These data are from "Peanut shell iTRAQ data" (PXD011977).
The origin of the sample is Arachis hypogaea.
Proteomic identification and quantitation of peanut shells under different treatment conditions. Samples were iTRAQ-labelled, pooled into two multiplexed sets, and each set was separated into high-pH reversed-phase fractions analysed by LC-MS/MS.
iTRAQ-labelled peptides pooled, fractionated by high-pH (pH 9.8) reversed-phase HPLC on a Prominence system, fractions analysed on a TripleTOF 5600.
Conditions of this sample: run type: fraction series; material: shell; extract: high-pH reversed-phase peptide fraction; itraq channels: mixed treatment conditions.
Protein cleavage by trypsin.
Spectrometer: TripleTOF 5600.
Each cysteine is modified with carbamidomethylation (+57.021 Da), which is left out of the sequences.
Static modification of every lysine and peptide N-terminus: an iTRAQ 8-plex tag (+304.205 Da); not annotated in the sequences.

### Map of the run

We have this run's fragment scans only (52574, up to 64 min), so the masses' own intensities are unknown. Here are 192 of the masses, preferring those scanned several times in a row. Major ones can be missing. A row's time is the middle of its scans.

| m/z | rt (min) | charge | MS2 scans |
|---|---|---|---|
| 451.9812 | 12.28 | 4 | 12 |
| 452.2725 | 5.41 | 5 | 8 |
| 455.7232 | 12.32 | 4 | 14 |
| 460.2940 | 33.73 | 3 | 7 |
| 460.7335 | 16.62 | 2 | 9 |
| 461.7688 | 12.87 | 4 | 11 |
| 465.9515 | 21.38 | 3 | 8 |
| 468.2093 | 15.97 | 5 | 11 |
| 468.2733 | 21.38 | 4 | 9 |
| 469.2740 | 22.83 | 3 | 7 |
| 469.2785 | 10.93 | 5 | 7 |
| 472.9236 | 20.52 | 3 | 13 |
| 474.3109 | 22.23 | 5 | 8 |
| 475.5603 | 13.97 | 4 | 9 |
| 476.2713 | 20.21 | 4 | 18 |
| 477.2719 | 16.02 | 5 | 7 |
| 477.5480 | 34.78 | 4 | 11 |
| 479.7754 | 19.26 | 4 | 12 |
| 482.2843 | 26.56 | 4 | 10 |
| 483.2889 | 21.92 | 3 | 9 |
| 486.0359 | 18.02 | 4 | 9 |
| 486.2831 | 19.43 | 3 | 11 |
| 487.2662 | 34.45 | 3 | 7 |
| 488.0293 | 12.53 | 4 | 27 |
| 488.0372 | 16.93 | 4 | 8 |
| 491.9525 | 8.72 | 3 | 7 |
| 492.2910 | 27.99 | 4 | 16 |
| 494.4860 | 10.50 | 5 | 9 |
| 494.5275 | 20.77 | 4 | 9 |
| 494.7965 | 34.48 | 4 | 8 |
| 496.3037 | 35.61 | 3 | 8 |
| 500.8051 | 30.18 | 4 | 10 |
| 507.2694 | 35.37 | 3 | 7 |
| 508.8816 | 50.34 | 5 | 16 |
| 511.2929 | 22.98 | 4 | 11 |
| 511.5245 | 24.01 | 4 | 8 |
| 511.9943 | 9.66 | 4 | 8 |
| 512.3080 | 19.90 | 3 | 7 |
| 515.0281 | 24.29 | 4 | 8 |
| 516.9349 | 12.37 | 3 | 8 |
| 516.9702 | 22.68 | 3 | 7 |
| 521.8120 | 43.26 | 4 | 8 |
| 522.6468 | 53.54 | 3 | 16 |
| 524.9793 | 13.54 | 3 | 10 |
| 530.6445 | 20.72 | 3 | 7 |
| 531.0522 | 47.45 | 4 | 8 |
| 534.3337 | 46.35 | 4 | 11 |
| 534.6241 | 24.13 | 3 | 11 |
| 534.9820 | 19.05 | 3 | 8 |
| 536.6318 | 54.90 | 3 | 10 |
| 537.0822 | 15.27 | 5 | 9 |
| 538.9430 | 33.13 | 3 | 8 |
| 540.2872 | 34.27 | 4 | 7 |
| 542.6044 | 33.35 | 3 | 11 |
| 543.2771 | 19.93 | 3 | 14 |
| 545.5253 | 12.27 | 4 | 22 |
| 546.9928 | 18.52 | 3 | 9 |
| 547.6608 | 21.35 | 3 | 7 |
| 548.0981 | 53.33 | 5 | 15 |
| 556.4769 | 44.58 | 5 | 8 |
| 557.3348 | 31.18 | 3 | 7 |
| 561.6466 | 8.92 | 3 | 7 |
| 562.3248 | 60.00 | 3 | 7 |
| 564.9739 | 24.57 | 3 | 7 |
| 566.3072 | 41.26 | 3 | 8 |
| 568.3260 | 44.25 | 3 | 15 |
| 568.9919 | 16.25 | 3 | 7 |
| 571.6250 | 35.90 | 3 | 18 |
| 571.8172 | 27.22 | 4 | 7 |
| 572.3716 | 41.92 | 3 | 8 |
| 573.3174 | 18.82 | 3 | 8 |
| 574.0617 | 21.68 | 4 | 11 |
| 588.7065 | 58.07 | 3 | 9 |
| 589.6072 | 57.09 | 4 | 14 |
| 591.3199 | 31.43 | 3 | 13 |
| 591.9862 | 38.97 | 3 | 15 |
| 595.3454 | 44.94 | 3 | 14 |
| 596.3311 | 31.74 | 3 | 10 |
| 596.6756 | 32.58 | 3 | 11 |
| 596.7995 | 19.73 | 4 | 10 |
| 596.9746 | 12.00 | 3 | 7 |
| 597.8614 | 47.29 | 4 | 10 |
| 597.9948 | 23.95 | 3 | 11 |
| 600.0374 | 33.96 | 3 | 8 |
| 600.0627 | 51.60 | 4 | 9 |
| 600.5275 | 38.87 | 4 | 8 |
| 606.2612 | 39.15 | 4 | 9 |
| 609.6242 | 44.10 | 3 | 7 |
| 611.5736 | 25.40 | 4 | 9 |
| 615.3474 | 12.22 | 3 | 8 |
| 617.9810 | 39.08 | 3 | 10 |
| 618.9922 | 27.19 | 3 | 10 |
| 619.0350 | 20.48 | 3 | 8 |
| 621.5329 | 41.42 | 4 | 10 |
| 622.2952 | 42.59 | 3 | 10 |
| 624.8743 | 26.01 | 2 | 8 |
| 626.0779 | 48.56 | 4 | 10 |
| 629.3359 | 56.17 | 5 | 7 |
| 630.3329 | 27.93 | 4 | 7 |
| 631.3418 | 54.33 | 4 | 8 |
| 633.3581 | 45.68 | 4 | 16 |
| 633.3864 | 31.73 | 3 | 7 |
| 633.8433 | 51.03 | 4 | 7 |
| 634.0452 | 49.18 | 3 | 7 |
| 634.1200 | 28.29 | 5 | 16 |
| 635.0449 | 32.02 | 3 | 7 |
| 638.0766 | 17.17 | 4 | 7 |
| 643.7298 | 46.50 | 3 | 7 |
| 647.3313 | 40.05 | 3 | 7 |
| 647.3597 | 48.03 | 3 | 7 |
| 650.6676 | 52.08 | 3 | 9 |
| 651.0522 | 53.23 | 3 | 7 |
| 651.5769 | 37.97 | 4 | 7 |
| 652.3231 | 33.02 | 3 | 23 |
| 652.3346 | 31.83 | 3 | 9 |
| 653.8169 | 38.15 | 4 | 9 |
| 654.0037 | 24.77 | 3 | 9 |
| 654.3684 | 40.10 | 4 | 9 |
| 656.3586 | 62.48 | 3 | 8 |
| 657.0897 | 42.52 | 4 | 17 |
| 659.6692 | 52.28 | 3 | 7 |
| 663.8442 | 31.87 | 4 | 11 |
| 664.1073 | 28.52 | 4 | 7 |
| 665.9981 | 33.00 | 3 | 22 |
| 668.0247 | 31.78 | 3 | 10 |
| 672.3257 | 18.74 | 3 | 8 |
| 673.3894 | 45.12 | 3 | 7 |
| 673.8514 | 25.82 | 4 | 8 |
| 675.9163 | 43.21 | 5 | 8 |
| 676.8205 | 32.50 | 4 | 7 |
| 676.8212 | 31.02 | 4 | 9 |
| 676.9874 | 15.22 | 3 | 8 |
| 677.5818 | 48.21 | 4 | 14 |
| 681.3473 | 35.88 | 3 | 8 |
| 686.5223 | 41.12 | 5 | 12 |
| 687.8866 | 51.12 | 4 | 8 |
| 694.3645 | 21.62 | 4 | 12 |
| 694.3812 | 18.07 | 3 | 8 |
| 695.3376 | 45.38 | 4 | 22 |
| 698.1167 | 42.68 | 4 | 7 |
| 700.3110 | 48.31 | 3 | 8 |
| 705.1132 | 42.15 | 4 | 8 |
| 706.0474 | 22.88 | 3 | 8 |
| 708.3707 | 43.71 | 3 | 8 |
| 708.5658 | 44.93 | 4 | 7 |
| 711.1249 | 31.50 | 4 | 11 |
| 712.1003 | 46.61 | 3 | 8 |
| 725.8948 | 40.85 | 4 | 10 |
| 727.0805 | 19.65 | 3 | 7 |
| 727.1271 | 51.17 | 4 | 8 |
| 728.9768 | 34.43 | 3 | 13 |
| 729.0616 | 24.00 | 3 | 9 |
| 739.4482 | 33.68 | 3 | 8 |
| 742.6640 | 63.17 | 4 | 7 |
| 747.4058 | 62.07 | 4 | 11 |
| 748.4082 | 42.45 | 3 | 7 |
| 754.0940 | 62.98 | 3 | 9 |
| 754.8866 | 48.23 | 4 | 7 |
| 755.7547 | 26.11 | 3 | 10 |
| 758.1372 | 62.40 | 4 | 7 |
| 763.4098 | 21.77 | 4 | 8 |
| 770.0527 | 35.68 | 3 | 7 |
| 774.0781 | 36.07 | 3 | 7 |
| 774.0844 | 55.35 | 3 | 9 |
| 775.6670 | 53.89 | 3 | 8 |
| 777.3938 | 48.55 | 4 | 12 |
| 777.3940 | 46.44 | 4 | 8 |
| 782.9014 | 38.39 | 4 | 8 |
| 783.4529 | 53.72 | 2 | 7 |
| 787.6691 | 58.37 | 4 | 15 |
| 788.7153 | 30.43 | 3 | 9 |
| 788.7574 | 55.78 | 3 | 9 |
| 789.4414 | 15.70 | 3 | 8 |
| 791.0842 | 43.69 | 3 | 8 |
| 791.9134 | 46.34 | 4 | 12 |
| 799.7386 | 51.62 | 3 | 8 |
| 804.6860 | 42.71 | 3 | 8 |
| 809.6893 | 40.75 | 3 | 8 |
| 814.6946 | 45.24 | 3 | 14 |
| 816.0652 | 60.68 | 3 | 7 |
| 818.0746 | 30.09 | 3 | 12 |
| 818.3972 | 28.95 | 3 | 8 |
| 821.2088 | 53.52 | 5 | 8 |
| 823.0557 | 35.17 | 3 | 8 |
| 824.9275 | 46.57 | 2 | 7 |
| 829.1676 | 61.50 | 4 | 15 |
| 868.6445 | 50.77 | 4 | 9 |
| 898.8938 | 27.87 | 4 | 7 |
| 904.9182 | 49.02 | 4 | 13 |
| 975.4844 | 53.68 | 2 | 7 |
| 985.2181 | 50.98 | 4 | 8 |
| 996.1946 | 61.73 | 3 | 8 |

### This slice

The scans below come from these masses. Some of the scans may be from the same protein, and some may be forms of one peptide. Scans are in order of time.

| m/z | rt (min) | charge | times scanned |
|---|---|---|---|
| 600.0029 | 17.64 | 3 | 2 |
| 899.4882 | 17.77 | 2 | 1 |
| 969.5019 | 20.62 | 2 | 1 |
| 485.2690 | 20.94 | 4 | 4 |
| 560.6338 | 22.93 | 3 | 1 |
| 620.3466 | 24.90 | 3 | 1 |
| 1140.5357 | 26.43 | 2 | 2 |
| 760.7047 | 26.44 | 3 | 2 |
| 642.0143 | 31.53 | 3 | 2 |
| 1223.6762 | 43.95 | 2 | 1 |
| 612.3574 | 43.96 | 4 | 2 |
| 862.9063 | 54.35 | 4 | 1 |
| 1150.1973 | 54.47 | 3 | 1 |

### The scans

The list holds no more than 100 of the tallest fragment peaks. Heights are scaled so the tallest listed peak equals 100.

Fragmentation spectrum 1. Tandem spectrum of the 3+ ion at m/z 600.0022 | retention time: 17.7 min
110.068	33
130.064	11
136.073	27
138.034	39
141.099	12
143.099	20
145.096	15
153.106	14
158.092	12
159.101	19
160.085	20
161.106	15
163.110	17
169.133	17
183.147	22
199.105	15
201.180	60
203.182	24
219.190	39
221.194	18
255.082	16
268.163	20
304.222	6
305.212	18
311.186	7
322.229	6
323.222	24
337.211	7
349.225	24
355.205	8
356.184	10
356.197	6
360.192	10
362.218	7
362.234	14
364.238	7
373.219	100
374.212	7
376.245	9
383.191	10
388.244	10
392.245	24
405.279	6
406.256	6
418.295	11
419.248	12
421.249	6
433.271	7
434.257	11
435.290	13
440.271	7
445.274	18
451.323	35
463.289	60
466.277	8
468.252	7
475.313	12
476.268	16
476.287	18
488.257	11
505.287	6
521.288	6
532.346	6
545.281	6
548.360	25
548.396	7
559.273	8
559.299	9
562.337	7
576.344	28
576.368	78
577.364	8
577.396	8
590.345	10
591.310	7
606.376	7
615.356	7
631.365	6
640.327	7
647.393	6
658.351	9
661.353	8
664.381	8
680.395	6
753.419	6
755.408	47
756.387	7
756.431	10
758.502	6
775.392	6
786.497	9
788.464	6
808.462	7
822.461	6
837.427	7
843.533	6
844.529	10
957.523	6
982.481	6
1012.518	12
Explained peaks: y3 +PTR (373.219), y5 +AD (559.273), y6 +V (658.351), y7 +P (755.408), y10 +GAE (1012.518), b1 +S (392.245), b2 +A (463.289), b3 +L (576.368), b5 +PI (786.497), b6 +G (843.533), y1-17 (158.092), y3-18 (355.205), y3-17 (356.197), b2-18 (445.274), a2 (435.290), a3 (548.360), internal PVAD (383.191), cleaved tag (305.212)
Candidates:
- SALPIGAEPVADPTR (confidence 99%)

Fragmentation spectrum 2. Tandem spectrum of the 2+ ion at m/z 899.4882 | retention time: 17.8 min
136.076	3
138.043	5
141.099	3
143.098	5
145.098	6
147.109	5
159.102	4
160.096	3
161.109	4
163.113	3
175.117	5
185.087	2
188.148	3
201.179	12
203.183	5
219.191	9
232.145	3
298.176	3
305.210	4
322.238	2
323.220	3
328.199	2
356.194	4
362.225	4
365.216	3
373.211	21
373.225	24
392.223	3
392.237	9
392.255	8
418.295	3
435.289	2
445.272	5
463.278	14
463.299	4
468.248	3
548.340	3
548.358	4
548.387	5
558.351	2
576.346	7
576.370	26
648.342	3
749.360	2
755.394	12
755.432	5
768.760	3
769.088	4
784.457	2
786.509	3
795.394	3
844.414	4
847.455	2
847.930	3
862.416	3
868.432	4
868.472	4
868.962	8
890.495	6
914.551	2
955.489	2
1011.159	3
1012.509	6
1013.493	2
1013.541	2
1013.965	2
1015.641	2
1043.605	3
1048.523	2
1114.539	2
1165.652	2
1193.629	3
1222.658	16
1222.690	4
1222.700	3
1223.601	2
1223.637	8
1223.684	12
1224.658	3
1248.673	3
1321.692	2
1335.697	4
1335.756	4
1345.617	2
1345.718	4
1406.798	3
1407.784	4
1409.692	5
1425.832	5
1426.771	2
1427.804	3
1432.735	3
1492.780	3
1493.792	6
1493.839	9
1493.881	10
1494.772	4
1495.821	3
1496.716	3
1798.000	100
Same neutral mass as scan 1, at another charge and at about the same time. Shared peaks include that scan's b1, b2, b3, b5, y3, y7 and y10.
Explained peaks: y1 +R (175.117), y3 +PT (373.225), y7 (755.394), y9 +AE (955.489), y10 +G (1012.509), y12 +PI (1222.658), b1 +S (392.237), b2 +A (463.278), b3 +L (576.370), b5 +PI (786.509), b7 +GA (914.551), b8 +E (1043.605), y3-17 (356.194), b2-18 (445.272), b3-18 (558.351), b12-18 (1407.784), a2 (435.289), prec-18^2 (890.495), prec (1798.000), internal PIGAE (468.248)
Candidates:
- SALPIGAEPVADPTR (confidence 99%)

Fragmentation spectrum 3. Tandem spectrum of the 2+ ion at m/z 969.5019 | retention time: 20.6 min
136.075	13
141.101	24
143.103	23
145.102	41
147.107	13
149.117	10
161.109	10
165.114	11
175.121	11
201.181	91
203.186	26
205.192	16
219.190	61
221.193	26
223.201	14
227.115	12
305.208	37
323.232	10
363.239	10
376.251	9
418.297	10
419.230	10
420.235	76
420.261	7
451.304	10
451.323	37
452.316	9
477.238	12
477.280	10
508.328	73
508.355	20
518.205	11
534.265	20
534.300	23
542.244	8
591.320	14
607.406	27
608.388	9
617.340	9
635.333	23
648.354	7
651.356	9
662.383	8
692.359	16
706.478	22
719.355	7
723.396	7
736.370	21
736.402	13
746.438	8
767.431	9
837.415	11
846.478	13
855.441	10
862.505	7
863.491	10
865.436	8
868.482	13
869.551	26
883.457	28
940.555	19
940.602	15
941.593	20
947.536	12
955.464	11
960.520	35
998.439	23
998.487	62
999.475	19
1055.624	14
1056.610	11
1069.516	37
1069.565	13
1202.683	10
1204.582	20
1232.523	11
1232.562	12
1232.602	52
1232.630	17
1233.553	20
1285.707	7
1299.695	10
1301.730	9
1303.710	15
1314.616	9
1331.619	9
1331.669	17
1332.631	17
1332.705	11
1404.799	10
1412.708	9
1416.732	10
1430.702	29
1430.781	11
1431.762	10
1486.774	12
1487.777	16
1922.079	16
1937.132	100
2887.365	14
Explained peaks: y1 +K (451.323), y3 +VG (607.406), y4 +V (706.478), y5 +Y (869.551), y7 +DA (1055.624), y8 +F (1202.683), y9 +T (1303.710), b1 +D (420.235), b3 +NT (635.333), b4 +T (736.370), b5 +F (883.457), b6 +D (998.487), b7 +A (1069.516), b8 +Y (1232.562), b9 +V (1331.619), b10 +V (1430.702), y9-18 (1285.707), b4-17 (719.355), b5-18 (865.436), b9-17 (1314.616), b10-18 (1412.708), a8 (1204.582), prec-18^2 (960.520), internal YVVG (419.230), Y immonium (136.075)
Candidates:
- DNTTFDAYVVGK (confidence 99%)

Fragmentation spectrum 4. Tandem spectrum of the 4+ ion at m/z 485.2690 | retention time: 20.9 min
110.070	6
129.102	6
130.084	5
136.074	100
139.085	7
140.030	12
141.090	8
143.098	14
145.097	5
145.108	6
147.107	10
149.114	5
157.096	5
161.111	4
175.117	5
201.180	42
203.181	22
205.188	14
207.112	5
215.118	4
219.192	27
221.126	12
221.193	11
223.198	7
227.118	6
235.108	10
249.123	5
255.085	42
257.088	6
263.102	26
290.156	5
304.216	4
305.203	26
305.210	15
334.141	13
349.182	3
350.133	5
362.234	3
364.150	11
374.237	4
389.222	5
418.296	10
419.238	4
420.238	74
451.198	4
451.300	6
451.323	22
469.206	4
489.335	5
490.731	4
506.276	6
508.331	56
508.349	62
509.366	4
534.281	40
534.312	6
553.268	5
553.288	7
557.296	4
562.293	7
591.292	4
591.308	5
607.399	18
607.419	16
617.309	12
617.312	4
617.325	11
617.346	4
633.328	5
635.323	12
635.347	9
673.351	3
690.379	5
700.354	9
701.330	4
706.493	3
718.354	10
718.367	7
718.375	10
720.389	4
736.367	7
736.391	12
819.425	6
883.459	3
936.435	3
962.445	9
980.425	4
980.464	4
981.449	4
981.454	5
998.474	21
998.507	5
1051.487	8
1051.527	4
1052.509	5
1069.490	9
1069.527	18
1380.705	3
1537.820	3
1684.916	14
Same neutral mass as scan 3, at another charge and at about the same time. Recurring here: scan 3's b1, b3, b4, b5, b6, b7, y1 and y3.
Explained peaks: y1 +K (451.323), y2 +G (508.331), y3 +V (607.399), b1 +D (420.238), b2 +N (534.281), b3 +T (635.323), b4 +T (736.367), b5 +F (883.459), b6 +D (998.474), b7 +A (1069.527), b3-18 (617.325), b4-18 (718.367), b6-18 (980.464), b6-17 (981.449), b7-18 (1051.487), internal FDA (334.141), internal DAY (350.133), internal TFD (364.150), Y immonium (136.074), cleaved tag (305.210)
Candidates:
- DNTTFDAYVVGK (confidence 99%)

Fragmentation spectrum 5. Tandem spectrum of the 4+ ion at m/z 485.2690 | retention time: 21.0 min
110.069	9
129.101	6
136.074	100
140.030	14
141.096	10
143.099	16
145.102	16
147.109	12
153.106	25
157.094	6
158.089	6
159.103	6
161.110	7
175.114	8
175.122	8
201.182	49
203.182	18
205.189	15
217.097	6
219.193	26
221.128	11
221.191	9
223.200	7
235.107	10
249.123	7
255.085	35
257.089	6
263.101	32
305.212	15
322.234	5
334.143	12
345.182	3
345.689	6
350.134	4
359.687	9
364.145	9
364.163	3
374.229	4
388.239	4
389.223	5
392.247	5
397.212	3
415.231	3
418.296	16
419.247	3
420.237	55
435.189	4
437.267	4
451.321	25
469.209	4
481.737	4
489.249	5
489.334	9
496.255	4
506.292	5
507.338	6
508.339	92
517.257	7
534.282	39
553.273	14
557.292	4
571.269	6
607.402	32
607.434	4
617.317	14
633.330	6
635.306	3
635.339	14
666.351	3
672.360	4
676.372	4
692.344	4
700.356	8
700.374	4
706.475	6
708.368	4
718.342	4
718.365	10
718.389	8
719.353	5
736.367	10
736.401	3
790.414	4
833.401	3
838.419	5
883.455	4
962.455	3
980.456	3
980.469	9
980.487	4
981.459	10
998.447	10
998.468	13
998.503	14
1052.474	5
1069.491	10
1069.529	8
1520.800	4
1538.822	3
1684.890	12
The same precursor as scan 4 and at about the same time. The peaks in common include that scan's b3, b4, b5, b6, b7, y1, y2 and y3.
Explained peaks: y1 +K (451.321), y2 +G (508.339), y3 +V (607.402), y4 +V (706.475), b1 +D (420.237), b2 +N (534.282), b3 +T (635.339), b4 +T (736.367), b5 +F (883.455), b6 +D (998.468), b7 +A (1069.529), b2-17 (517.257), b3-18 (617.317), b4-18 (718.365), b4-17 (719.353), b6-18 (980.469), b6-17 (981.459), b7-17 (1052.474), a1 (392.247), a2 (506.292), internal TF-28 (221.128), internal AY (235.107), internal TF (249.123), internal FD (263.101), internal DAY (350.134), internal TFDA (435.189), Y immonium (136.074), cleaved tag (305.212)
Candidates:
- DNTTFDAYVVGK (confidence 99%)

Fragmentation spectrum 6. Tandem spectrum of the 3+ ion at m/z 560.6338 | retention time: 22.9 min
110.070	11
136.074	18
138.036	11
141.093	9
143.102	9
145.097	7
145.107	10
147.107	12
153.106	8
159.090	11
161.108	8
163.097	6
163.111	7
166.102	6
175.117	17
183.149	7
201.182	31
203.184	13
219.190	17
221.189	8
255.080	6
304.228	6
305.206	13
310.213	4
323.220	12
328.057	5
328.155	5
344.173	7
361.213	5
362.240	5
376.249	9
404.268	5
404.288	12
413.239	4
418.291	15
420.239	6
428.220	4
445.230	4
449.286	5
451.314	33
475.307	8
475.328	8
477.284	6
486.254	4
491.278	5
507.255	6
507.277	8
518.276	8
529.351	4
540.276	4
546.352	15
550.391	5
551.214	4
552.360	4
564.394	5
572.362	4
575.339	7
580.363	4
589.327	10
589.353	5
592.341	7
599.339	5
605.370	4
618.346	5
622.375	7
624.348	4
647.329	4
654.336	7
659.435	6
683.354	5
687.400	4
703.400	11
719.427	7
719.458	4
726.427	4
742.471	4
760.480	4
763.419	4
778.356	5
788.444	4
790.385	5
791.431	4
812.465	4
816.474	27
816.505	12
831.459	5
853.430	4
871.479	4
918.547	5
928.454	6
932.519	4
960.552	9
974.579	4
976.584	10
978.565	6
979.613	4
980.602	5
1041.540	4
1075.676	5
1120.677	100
Explained peaks: y1 +R (175.117), y5 (589.327), b1 +V (404.288), b2 +A (475.307), b3 +P (572.362), b5 +SE (788.444), b6-18 (871.479)
Candidates:
- VAPSETAMSDVLR (confidence 30%)

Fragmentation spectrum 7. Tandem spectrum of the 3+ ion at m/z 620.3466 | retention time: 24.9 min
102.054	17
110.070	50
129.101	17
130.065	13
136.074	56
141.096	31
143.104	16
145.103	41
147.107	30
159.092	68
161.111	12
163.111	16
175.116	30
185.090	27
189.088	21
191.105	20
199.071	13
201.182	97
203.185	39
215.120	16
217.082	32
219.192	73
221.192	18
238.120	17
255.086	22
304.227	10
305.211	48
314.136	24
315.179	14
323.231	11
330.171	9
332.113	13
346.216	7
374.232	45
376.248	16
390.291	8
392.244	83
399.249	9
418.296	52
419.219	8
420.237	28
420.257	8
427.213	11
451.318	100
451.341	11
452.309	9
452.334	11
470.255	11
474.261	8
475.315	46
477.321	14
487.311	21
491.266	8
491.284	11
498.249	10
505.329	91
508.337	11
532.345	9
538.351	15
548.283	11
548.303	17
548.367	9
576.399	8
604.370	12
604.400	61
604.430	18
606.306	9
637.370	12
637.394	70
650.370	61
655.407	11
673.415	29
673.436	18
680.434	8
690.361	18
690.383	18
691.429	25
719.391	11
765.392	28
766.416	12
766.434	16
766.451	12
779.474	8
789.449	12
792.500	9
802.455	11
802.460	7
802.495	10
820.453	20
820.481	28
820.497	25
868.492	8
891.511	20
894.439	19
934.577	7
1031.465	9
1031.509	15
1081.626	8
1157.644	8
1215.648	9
Explained peaks: y1 +K (451.318), y2 +W (637.394), y3 +E (766.434), y8^3 (419.219), b1 +S (392.244), b2 +I (505.329), b3 +V (604.400), b4 +S (691.429), b5 +E (820.481), b6 +A (891.511), b2-18 (487.311), b4-18 (673.415), b5-18 (802.460), a3 (576.399), E immonium (102.054), W immonium (159.092), cleaved tag (305.211)
Candidates:
- SIVSEATTEWK (confidence 99%)

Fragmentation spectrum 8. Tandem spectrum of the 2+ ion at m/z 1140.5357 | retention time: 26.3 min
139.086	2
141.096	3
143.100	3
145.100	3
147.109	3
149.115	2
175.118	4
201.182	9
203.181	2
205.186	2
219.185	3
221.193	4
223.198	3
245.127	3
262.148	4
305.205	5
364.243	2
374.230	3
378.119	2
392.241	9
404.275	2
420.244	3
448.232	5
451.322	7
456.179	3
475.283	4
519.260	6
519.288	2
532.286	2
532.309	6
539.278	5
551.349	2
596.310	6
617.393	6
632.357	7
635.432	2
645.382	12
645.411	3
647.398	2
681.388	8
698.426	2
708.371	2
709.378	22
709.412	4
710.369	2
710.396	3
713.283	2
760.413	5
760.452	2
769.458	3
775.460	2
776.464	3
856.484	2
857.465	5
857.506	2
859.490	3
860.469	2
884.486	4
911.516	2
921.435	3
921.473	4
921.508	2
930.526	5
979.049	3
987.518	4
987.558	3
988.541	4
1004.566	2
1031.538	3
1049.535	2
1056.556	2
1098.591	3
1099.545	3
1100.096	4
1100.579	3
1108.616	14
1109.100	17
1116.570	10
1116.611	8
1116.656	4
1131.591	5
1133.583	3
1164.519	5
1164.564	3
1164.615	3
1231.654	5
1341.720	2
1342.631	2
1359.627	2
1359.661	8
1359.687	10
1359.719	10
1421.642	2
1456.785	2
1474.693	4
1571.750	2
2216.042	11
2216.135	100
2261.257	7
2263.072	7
Explained peaks: y1 +R (175.118), y2 +S (262.148), y3 +W (448.232), y4 +A (519.260), y5 +L (632.357), y6 +Q (760.413), y7 +V (859.490), y8 +A (930.526), y9 +G (987.518), y10 +E (1116.570), y12 +QD (1359.661), y13 +D (1474.693), y14 +P (1571.750), b1 +S (392.241), b2 +M[Oxidation] (539.278), b3 +G (596.310), b4 +L (709.378), b6 +PD (921.473), b7 +Q (1049.535), b8 +D (1164.564), b11 +EGA (1421.642), y2-17 (245.127), y10-17 (1099.545), y12-17 (1342.631), b2-64 (475.283), b6-64 (857.465), a1 (364.243), a4 (681.388)
Candidates:
- SM[Oxidation]GLPDQDEGAVQLAWSR (confidence 99%)

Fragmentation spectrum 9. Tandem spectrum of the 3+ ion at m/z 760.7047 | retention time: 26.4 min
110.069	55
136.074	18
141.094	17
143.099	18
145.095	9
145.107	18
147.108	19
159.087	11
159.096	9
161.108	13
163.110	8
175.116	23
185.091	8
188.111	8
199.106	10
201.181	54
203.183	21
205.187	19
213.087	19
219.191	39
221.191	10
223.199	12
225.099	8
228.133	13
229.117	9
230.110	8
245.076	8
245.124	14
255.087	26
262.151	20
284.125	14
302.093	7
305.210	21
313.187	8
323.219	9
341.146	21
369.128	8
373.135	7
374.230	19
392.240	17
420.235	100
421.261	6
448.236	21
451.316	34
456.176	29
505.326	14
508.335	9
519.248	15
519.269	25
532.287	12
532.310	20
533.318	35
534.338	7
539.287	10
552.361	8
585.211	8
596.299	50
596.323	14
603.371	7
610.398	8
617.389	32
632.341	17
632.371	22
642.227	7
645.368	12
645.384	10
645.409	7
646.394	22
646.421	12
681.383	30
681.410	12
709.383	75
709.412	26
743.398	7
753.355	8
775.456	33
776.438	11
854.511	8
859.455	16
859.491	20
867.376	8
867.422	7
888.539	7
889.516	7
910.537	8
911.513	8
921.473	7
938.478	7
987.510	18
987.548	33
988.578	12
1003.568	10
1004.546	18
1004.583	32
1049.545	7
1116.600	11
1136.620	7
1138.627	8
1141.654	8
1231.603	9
Same neutral mass as scan 8, in a different charge state and at about the same time. Recurring here: scan 8's b4, b6, b7, y1, y2, y3, y4 and y7.
Explained peaks: y1 +R (175.116), y2 +S (262.151), y3 +W (448.236), y4 +A (519.269), y5 +L (632.341), y7 +VQ (859.491), y9 +GA (987.548), y10 +E (1116.600), y11 +D (1231.603), b1 +S (392.240), b2 +M[Oxidation] (539.287), b3 +G (596.299), b4 +L (709.383), b6 +PD (921.473), b7 +Q (1049.545), y2-17 (245.124), y6-17 (743.398), internal GAV (228.133), internal QLA (313.187), internal PDQ (341.146), internal QDE (373.135), internal PDQD (456.176)
Candidates:
- SM[Oxidation]GLPDQDEGAVQLAWSR (confidence 99%)
Looks chimeric with: DILEIDHPEGPFGTK/3 at m/z 759.41, with y1 (451.316), b4 (775.456), b5 (888.539), y6 (910.537), b6 (1003.568)

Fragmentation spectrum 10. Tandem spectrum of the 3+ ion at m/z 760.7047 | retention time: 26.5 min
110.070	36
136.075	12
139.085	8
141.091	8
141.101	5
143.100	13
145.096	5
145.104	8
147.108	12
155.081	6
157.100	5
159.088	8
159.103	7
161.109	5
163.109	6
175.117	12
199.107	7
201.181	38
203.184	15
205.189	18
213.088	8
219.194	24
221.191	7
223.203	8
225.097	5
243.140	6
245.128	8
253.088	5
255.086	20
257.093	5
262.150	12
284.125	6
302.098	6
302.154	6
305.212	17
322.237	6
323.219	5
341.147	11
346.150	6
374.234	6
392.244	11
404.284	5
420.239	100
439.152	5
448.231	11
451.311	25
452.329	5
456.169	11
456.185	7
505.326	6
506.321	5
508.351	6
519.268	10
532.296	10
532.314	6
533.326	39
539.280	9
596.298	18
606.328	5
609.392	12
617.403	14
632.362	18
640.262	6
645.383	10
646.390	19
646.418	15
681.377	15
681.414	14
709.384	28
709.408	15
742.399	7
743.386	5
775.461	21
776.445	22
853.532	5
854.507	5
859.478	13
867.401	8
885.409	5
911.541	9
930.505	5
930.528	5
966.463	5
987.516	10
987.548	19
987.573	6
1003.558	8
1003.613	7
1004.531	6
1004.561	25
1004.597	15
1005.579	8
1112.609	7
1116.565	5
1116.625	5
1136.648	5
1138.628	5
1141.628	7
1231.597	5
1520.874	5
Same precursor as scan 9 and at about the same time. Recurring here: that scan's b4, y1, y2, y3, y4, y7, y9 and y11.
Explained peaks: y1 +R (175.117), y2 +S (262.150), y3 +W (448.231), y4 +A (519.268), y5 +L (632.362), y7 +VQ (859.478), y8 +A (930.505), y9 +G (987.548), y10 +E (1116.565), y11 +D (1231.597), b1 +S (392.244), b2 +M[Oxidation] (539.280), b3 +G (596.298), b4 +L (709.384), y2-17 (245.128), y6-18 (742.399), y6-17 (743.386), b4-64 (645.383), cleaved tag (305.212)
Candidates:
- SM[Oxidation]GLPDQDEGAVQLAWSR (confidence 99%)

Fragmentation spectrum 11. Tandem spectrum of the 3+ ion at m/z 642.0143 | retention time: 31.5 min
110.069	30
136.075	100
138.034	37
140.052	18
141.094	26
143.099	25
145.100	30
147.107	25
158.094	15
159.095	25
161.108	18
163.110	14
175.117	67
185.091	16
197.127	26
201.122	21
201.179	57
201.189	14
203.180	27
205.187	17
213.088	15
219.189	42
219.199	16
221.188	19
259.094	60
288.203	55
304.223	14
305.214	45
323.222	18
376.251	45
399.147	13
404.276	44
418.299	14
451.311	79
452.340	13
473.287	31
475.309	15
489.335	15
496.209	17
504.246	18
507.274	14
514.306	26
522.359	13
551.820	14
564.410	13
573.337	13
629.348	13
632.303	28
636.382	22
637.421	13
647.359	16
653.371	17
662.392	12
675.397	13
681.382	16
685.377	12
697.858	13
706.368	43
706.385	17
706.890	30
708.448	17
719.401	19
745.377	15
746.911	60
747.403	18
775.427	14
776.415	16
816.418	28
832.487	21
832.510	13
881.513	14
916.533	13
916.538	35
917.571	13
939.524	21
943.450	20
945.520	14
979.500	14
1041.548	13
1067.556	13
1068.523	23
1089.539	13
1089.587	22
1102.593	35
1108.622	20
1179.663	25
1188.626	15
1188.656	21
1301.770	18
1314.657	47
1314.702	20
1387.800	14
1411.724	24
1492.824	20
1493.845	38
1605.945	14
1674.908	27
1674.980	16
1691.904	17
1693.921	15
Explained peaks: y1 +R (175.117), y4 +EAE (504.246), y5 +Q (632.303), y6 +L (745.377), y7 +A (816.418), y8 +Y (979.500), b3 +REE (719.401), b4 +L (832.487), b5^2 +L (473.287), b6 +Y (1108.622), b7 +A (1179.663), b10^2 +LQE (775.427), y1-17 (158.094), y10-17 (1188.626), b2-17 (573.337), Y immonium (136.075), cleaved tag (305.214)
Candidates:
- REELLYALQEAER (confidence 99%)

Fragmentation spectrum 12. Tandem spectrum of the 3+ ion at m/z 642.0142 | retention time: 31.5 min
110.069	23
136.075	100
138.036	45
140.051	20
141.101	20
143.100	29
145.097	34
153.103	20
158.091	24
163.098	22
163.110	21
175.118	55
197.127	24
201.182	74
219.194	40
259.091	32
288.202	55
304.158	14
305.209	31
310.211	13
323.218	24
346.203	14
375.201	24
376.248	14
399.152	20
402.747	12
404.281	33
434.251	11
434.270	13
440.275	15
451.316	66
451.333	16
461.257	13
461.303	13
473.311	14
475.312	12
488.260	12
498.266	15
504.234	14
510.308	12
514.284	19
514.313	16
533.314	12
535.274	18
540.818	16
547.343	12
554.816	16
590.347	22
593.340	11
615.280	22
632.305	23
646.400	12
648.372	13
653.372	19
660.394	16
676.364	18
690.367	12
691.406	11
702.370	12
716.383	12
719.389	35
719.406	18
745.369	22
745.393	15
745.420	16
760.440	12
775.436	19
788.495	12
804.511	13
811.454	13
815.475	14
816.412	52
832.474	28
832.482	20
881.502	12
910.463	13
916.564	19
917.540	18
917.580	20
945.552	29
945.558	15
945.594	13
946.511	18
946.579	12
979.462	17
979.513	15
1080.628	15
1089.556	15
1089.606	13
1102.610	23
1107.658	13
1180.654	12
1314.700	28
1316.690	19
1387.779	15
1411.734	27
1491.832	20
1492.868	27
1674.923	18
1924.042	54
Same precursor as scan 11 and at about the same time. Shared peaks include that scan's b3, b4, b10^2, y1, y4, y5, y6 and y7.
Explained peaks: y1 +R (175.118), y2 +E (304.158), y3 +A (375.201), y4 +E (504.234), y5 +Q (632.305), y6 +L (745.393), y7 +A (816.412), b2 +RE (590.347), b3 +E (719.406), b4 +L (832.482), b5 +L (945.558), b6^2 +Y (554.816), b10^2 (775.436), y1-17 (158.091), y5-17 (615.280), y11-18 (1316.690), b3-17 (702.370), a3 (691.406), prec (1924.042), Y immonium (136.075), cleaved tag (305.209)
Candidates:
- REELLYALQEAER (confidence 99%)

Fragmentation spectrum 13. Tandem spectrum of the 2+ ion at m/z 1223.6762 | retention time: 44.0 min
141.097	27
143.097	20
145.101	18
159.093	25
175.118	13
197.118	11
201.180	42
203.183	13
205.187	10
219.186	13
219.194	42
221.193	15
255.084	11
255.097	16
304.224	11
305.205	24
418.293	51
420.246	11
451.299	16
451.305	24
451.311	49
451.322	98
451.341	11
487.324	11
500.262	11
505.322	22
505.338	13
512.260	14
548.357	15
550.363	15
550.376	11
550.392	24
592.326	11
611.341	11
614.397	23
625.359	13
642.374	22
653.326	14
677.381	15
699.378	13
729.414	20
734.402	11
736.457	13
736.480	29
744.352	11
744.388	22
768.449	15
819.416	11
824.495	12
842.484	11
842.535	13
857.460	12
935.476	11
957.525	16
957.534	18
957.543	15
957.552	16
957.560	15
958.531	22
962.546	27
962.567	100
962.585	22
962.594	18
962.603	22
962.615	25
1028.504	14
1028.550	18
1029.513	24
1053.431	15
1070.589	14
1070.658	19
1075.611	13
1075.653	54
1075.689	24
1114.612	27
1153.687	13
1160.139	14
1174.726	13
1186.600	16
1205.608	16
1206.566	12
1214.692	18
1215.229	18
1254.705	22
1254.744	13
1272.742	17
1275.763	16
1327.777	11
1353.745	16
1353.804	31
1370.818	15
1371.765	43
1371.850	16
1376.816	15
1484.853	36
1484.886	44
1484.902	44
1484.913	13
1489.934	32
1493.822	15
Explained peaks: y1 +K (451.322), y2 +V (550.392), y3 +W (736.457), y5 +PE (962.567), y6 +L (1075.653), y7 +V (1174.726), y8 +T (1275.763), y9 +T (1376.816), b1 +L (418.293), b2 +S (505.322), b4 +HS (729.414), b6 +ID (957.534), b10 (1371.765), b11 +L (1484.853), y14-18^2 (962.546), b2-18 (487.324), b5-18 (824.495), b9-18 (1254.705), b10-18 (1353.745), b10-18^2 (677.381), a3 (614.397), prec-18^2 (1214.692), W immonium (159.093)
Candidates:
- LSHSIDLTTVLPEWVK (confidence 99%)

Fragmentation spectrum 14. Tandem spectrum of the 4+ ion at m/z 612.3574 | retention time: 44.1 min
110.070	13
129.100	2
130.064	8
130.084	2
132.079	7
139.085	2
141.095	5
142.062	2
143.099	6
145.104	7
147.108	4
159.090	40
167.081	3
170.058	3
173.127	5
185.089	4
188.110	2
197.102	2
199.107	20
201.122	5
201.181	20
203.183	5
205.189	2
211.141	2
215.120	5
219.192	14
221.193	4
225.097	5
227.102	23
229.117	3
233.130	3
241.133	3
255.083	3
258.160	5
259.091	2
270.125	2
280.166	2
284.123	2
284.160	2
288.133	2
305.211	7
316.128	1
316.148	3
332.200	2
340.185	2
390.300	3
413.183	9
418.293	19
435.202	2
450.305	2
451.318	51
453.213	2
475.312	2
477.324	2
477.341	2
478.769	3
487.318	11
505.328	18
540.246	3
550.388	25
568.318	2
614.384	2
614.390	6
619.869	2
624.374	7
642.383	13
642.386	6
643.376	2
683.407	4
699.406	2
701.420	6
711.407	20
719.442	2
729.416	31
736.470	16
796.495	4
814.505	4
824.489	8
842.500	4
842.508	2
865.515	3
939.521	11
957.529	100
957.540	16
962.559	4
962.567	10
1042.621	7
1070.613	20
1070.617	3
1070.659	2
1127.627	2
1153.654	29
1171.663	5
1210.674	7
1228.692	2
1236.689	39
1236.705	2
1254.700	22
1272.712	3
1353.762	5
Same neutral mass as scan 13, at another charge and at about the same time. Shared peaks include scan 13's b1, b2, b4, b6, y1, y2, y3 and y5.
Explained peaks: y1 +K (451.318), y2 +V (550.388), y3 +W (736.470), y4 +E (865.515), y5 +P (962.559), b1 +L (418.293), b2 +S (505.328), b3 +H (642.386), b4 +S (729.416), b5 +I (842.500), b6 +D (957.529), b7 +L (1070.613), b8 +T (1171.663), b9 +T (1272.712), y3-17 (719.442), b2-18 (487.318), b3-18 (624.374), b4-18 (711.407), b5-18 (824.489), b6-18 (939.521), b8-18 (1153.654), b9-18 (1254.700), b10-18 (1353.762), a1 (390.300), a2 (477.341), a3 (614.390), a4 (701.420), a5 (814.505), a7 (1042.621), internal SI-28 (173.127), internal SH-28 (197.102), internal PE-28 (199.107), internal SI (201.122), internal SH (225.097), internal PE (227.102), internal ID (229.117), internal EW-28 (288.133), internal EW (316.128), internal SID (316.148), internal LPE (340.185), internal PEW (413.183), H immonium (110.070), W immonium (159.090), cleaved tag (305.211)
Candidates:
- LSHSIDLTTVLPEWVK (confidence 99%)

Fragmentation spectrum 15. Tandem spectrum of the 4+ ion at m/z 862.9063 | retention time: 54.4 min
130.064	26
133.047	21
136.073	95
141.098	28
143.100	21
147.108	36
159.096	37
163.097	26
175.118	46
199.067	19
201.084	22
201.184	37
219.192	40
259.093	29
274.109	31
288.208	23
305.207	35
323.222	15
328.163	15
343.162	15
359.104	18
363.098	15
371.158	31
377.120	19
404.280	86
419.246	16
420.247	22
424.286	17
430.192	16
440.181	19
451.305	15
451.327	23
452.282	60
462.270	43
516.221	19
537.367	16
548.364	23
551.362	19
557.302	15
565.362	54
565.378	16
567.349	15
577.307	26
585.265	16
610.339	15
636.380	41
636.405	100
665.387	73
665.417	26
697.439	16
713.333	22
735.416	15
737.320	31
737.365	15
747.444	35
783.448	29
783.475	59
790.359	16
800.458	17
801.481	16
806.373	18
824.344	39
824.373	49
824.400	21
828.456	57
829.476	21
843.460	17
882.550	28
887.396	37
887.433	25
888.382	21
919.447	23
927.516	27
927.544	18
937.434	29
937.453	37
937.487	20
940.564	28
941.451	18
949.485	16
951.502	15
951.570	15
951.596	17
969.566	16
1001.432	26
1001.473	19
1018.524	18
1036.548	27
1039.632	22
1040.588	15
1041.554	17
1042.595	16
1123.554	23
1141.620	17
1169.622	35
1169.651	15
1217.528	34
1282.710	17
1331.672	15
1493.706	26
Explained peaks: y1 +R (175.118), y4 +SLS (462.270), y6 +CD (737.320), y7 +S (824.344), y8 +I (937.434), y10 +SV (1123.554), y14 (1493.706), b1 +V (404.280), b3 +FN (665.387), b4 +Y (828.456), b5 +V (927.516), b6 +N (1041.554), b7 +Q (1169.622), b8 +L (1282.710), y8-18 (919.447), y17-17^2 (887.433), a4 (800.458), a7 (1141.620), internal SCD (363.098), internal NQLC (516.221), Y immonium (136.073)
Candidates:
- VFNYVNQLCESLPSPSGESVISCDSLSR (confidence 99%)

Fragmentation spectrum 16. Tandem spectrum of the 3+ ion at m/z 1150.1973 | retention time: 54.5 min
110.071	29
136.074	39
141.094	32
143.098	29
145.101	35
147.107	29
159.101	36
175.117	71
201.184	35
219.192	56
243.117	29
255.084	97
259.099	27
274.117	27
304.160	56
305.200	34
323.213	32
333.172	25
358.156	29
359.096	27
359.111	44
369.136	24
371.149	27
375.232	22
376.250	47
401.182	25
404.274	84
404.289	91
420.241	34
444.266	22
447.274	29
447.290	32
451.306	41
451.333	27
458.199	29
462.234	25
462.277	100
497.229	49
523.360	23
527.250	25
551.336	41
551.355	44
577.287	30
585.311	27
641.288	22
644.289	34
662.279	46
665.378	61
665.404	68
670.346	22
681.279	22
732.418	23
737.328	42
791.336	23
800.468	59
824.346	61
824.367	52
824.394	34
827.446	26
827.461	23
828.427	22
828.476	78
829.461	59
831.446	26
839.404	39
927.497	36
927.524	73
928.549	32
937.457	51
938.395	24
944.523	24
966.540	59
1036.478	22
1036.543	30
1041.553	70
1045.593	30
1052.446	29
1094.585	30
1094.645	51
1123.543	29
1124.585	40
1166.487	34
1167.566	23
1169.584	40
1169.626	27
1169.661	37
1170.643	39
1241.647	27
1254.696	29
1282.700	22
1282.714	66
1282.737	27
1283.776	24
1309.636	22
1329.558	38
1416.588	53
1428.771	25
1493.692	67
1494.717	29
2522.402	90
The same neutral mass as scan 15, in a different charge state and at about the same time. The peaks in common include scan 15's b5, b6, b7, b8, y1, y6, y10 and y14.
Explained peaks: y1 +R (175.117), y3 +LS (375.232), y5 +DS (577.287), y6 +C (737.328), y7 +S (824.367), y8 +I (937.457), y10 +SV (1123.543), y14 (1493.692), y16^2 +PS (839.404), b1 +V (404.274), b2 +F (551.355), b3 +N (665.404), b5 +YV (927.524), b6 +N (1041.553), b7 +Q (1169.626), b8 +L (1282.714), a2 (523.360), Y immonium (136.074)
Candidates:
- VFNYVNQLCESLPSPSGESVISCDSLSR (confidence 99%)

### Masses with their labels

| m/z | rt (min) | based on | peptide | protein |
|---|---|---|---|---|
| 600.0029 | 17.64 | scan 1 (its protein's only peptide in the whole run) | SALPIGAEPVADPTR | Protein CLP1 homolog (A0A445CSY7) (rests on one peptide) |
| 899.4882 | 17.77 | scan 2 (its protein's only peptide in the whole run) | SALPIGAEPVADPTR | Protein CLP1 homolog (A0A445CSY7) (rests on one peptide) |
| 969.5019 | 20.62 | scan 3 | DNTTFDAYVVGK | Dienelactone hydrolase domain-containing protein (A0A445A5Z7) |
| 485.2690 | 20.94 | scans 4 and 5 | DNTTFDAYVVGK | Dienelactone hydrolase domain-containing protein (A0A445A5Z7) |
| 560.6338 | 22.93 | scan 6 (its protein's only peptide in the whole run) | VAPSETAMSDVLR (only a guess) | non-specific serine/threonine protein kinase (A0A445AA26), if the peptide is right (rests on one peptide) |
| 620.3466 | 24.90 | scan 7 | SIVSEATTEWK | Legume lectin domain-containing protein (A0A444XRU7) |
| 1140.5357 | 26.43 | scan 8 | SM[Oxidation]GLPDQDEGAVQLAWSR | Dienelactone hydrolase domain-containing protein (A0A445A5Z7) |
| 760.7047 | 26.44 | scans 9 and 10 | SM[Oxidation]GLPDQDEGAVQLAWSR | Dienelactone hydrolase domain-containing protein (A0A445A5Z7) |
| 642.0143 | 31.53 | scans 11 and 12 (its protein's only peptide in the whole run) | REELLYALQEAER | Chaperone protein ClpB1 (A0A445EJN5) (rests on one peptide) |
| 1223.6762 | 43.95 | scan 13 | LSHSIDLTTVLPEWVK | Legume lectin domain-containing protein (A0A444XRU7) |
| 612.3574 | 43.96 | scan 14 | LSHSIDLTTVLPEWVK | Legume lectin domain-containing protein (A0A444XRU7) |
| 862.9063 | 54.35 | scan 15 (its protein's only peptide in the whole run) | VFNYVNQLCESLPSPSGESVISCDSLSR | Aspartic proteinase (A0A444YJE1) (rests on one peptide) |
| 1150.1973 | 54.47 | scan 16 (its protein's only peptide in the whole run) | VFNYVNQLCESLPSPSGESVISCDSLSR | Aspartic proteinase (A0A444YJE1) (rests on one peptide) |

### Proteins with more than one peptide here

- Scans 3, 4, 5, 8, 9 and 10: 2 peptides of Dienelactone hydrolase domain-containing protein (Ahy_B03g067178, A0A445A5Z7). These scans cover residues 47-58 and 245-262 of its 273 residues.
- Scans 7, 13 and 14: 2 peptides of Legume lectin domain-containing protein (Ahy_B09g098661, A0A444XRU7). These scans cover residues 182-192 and 227-242 of its 320 residues.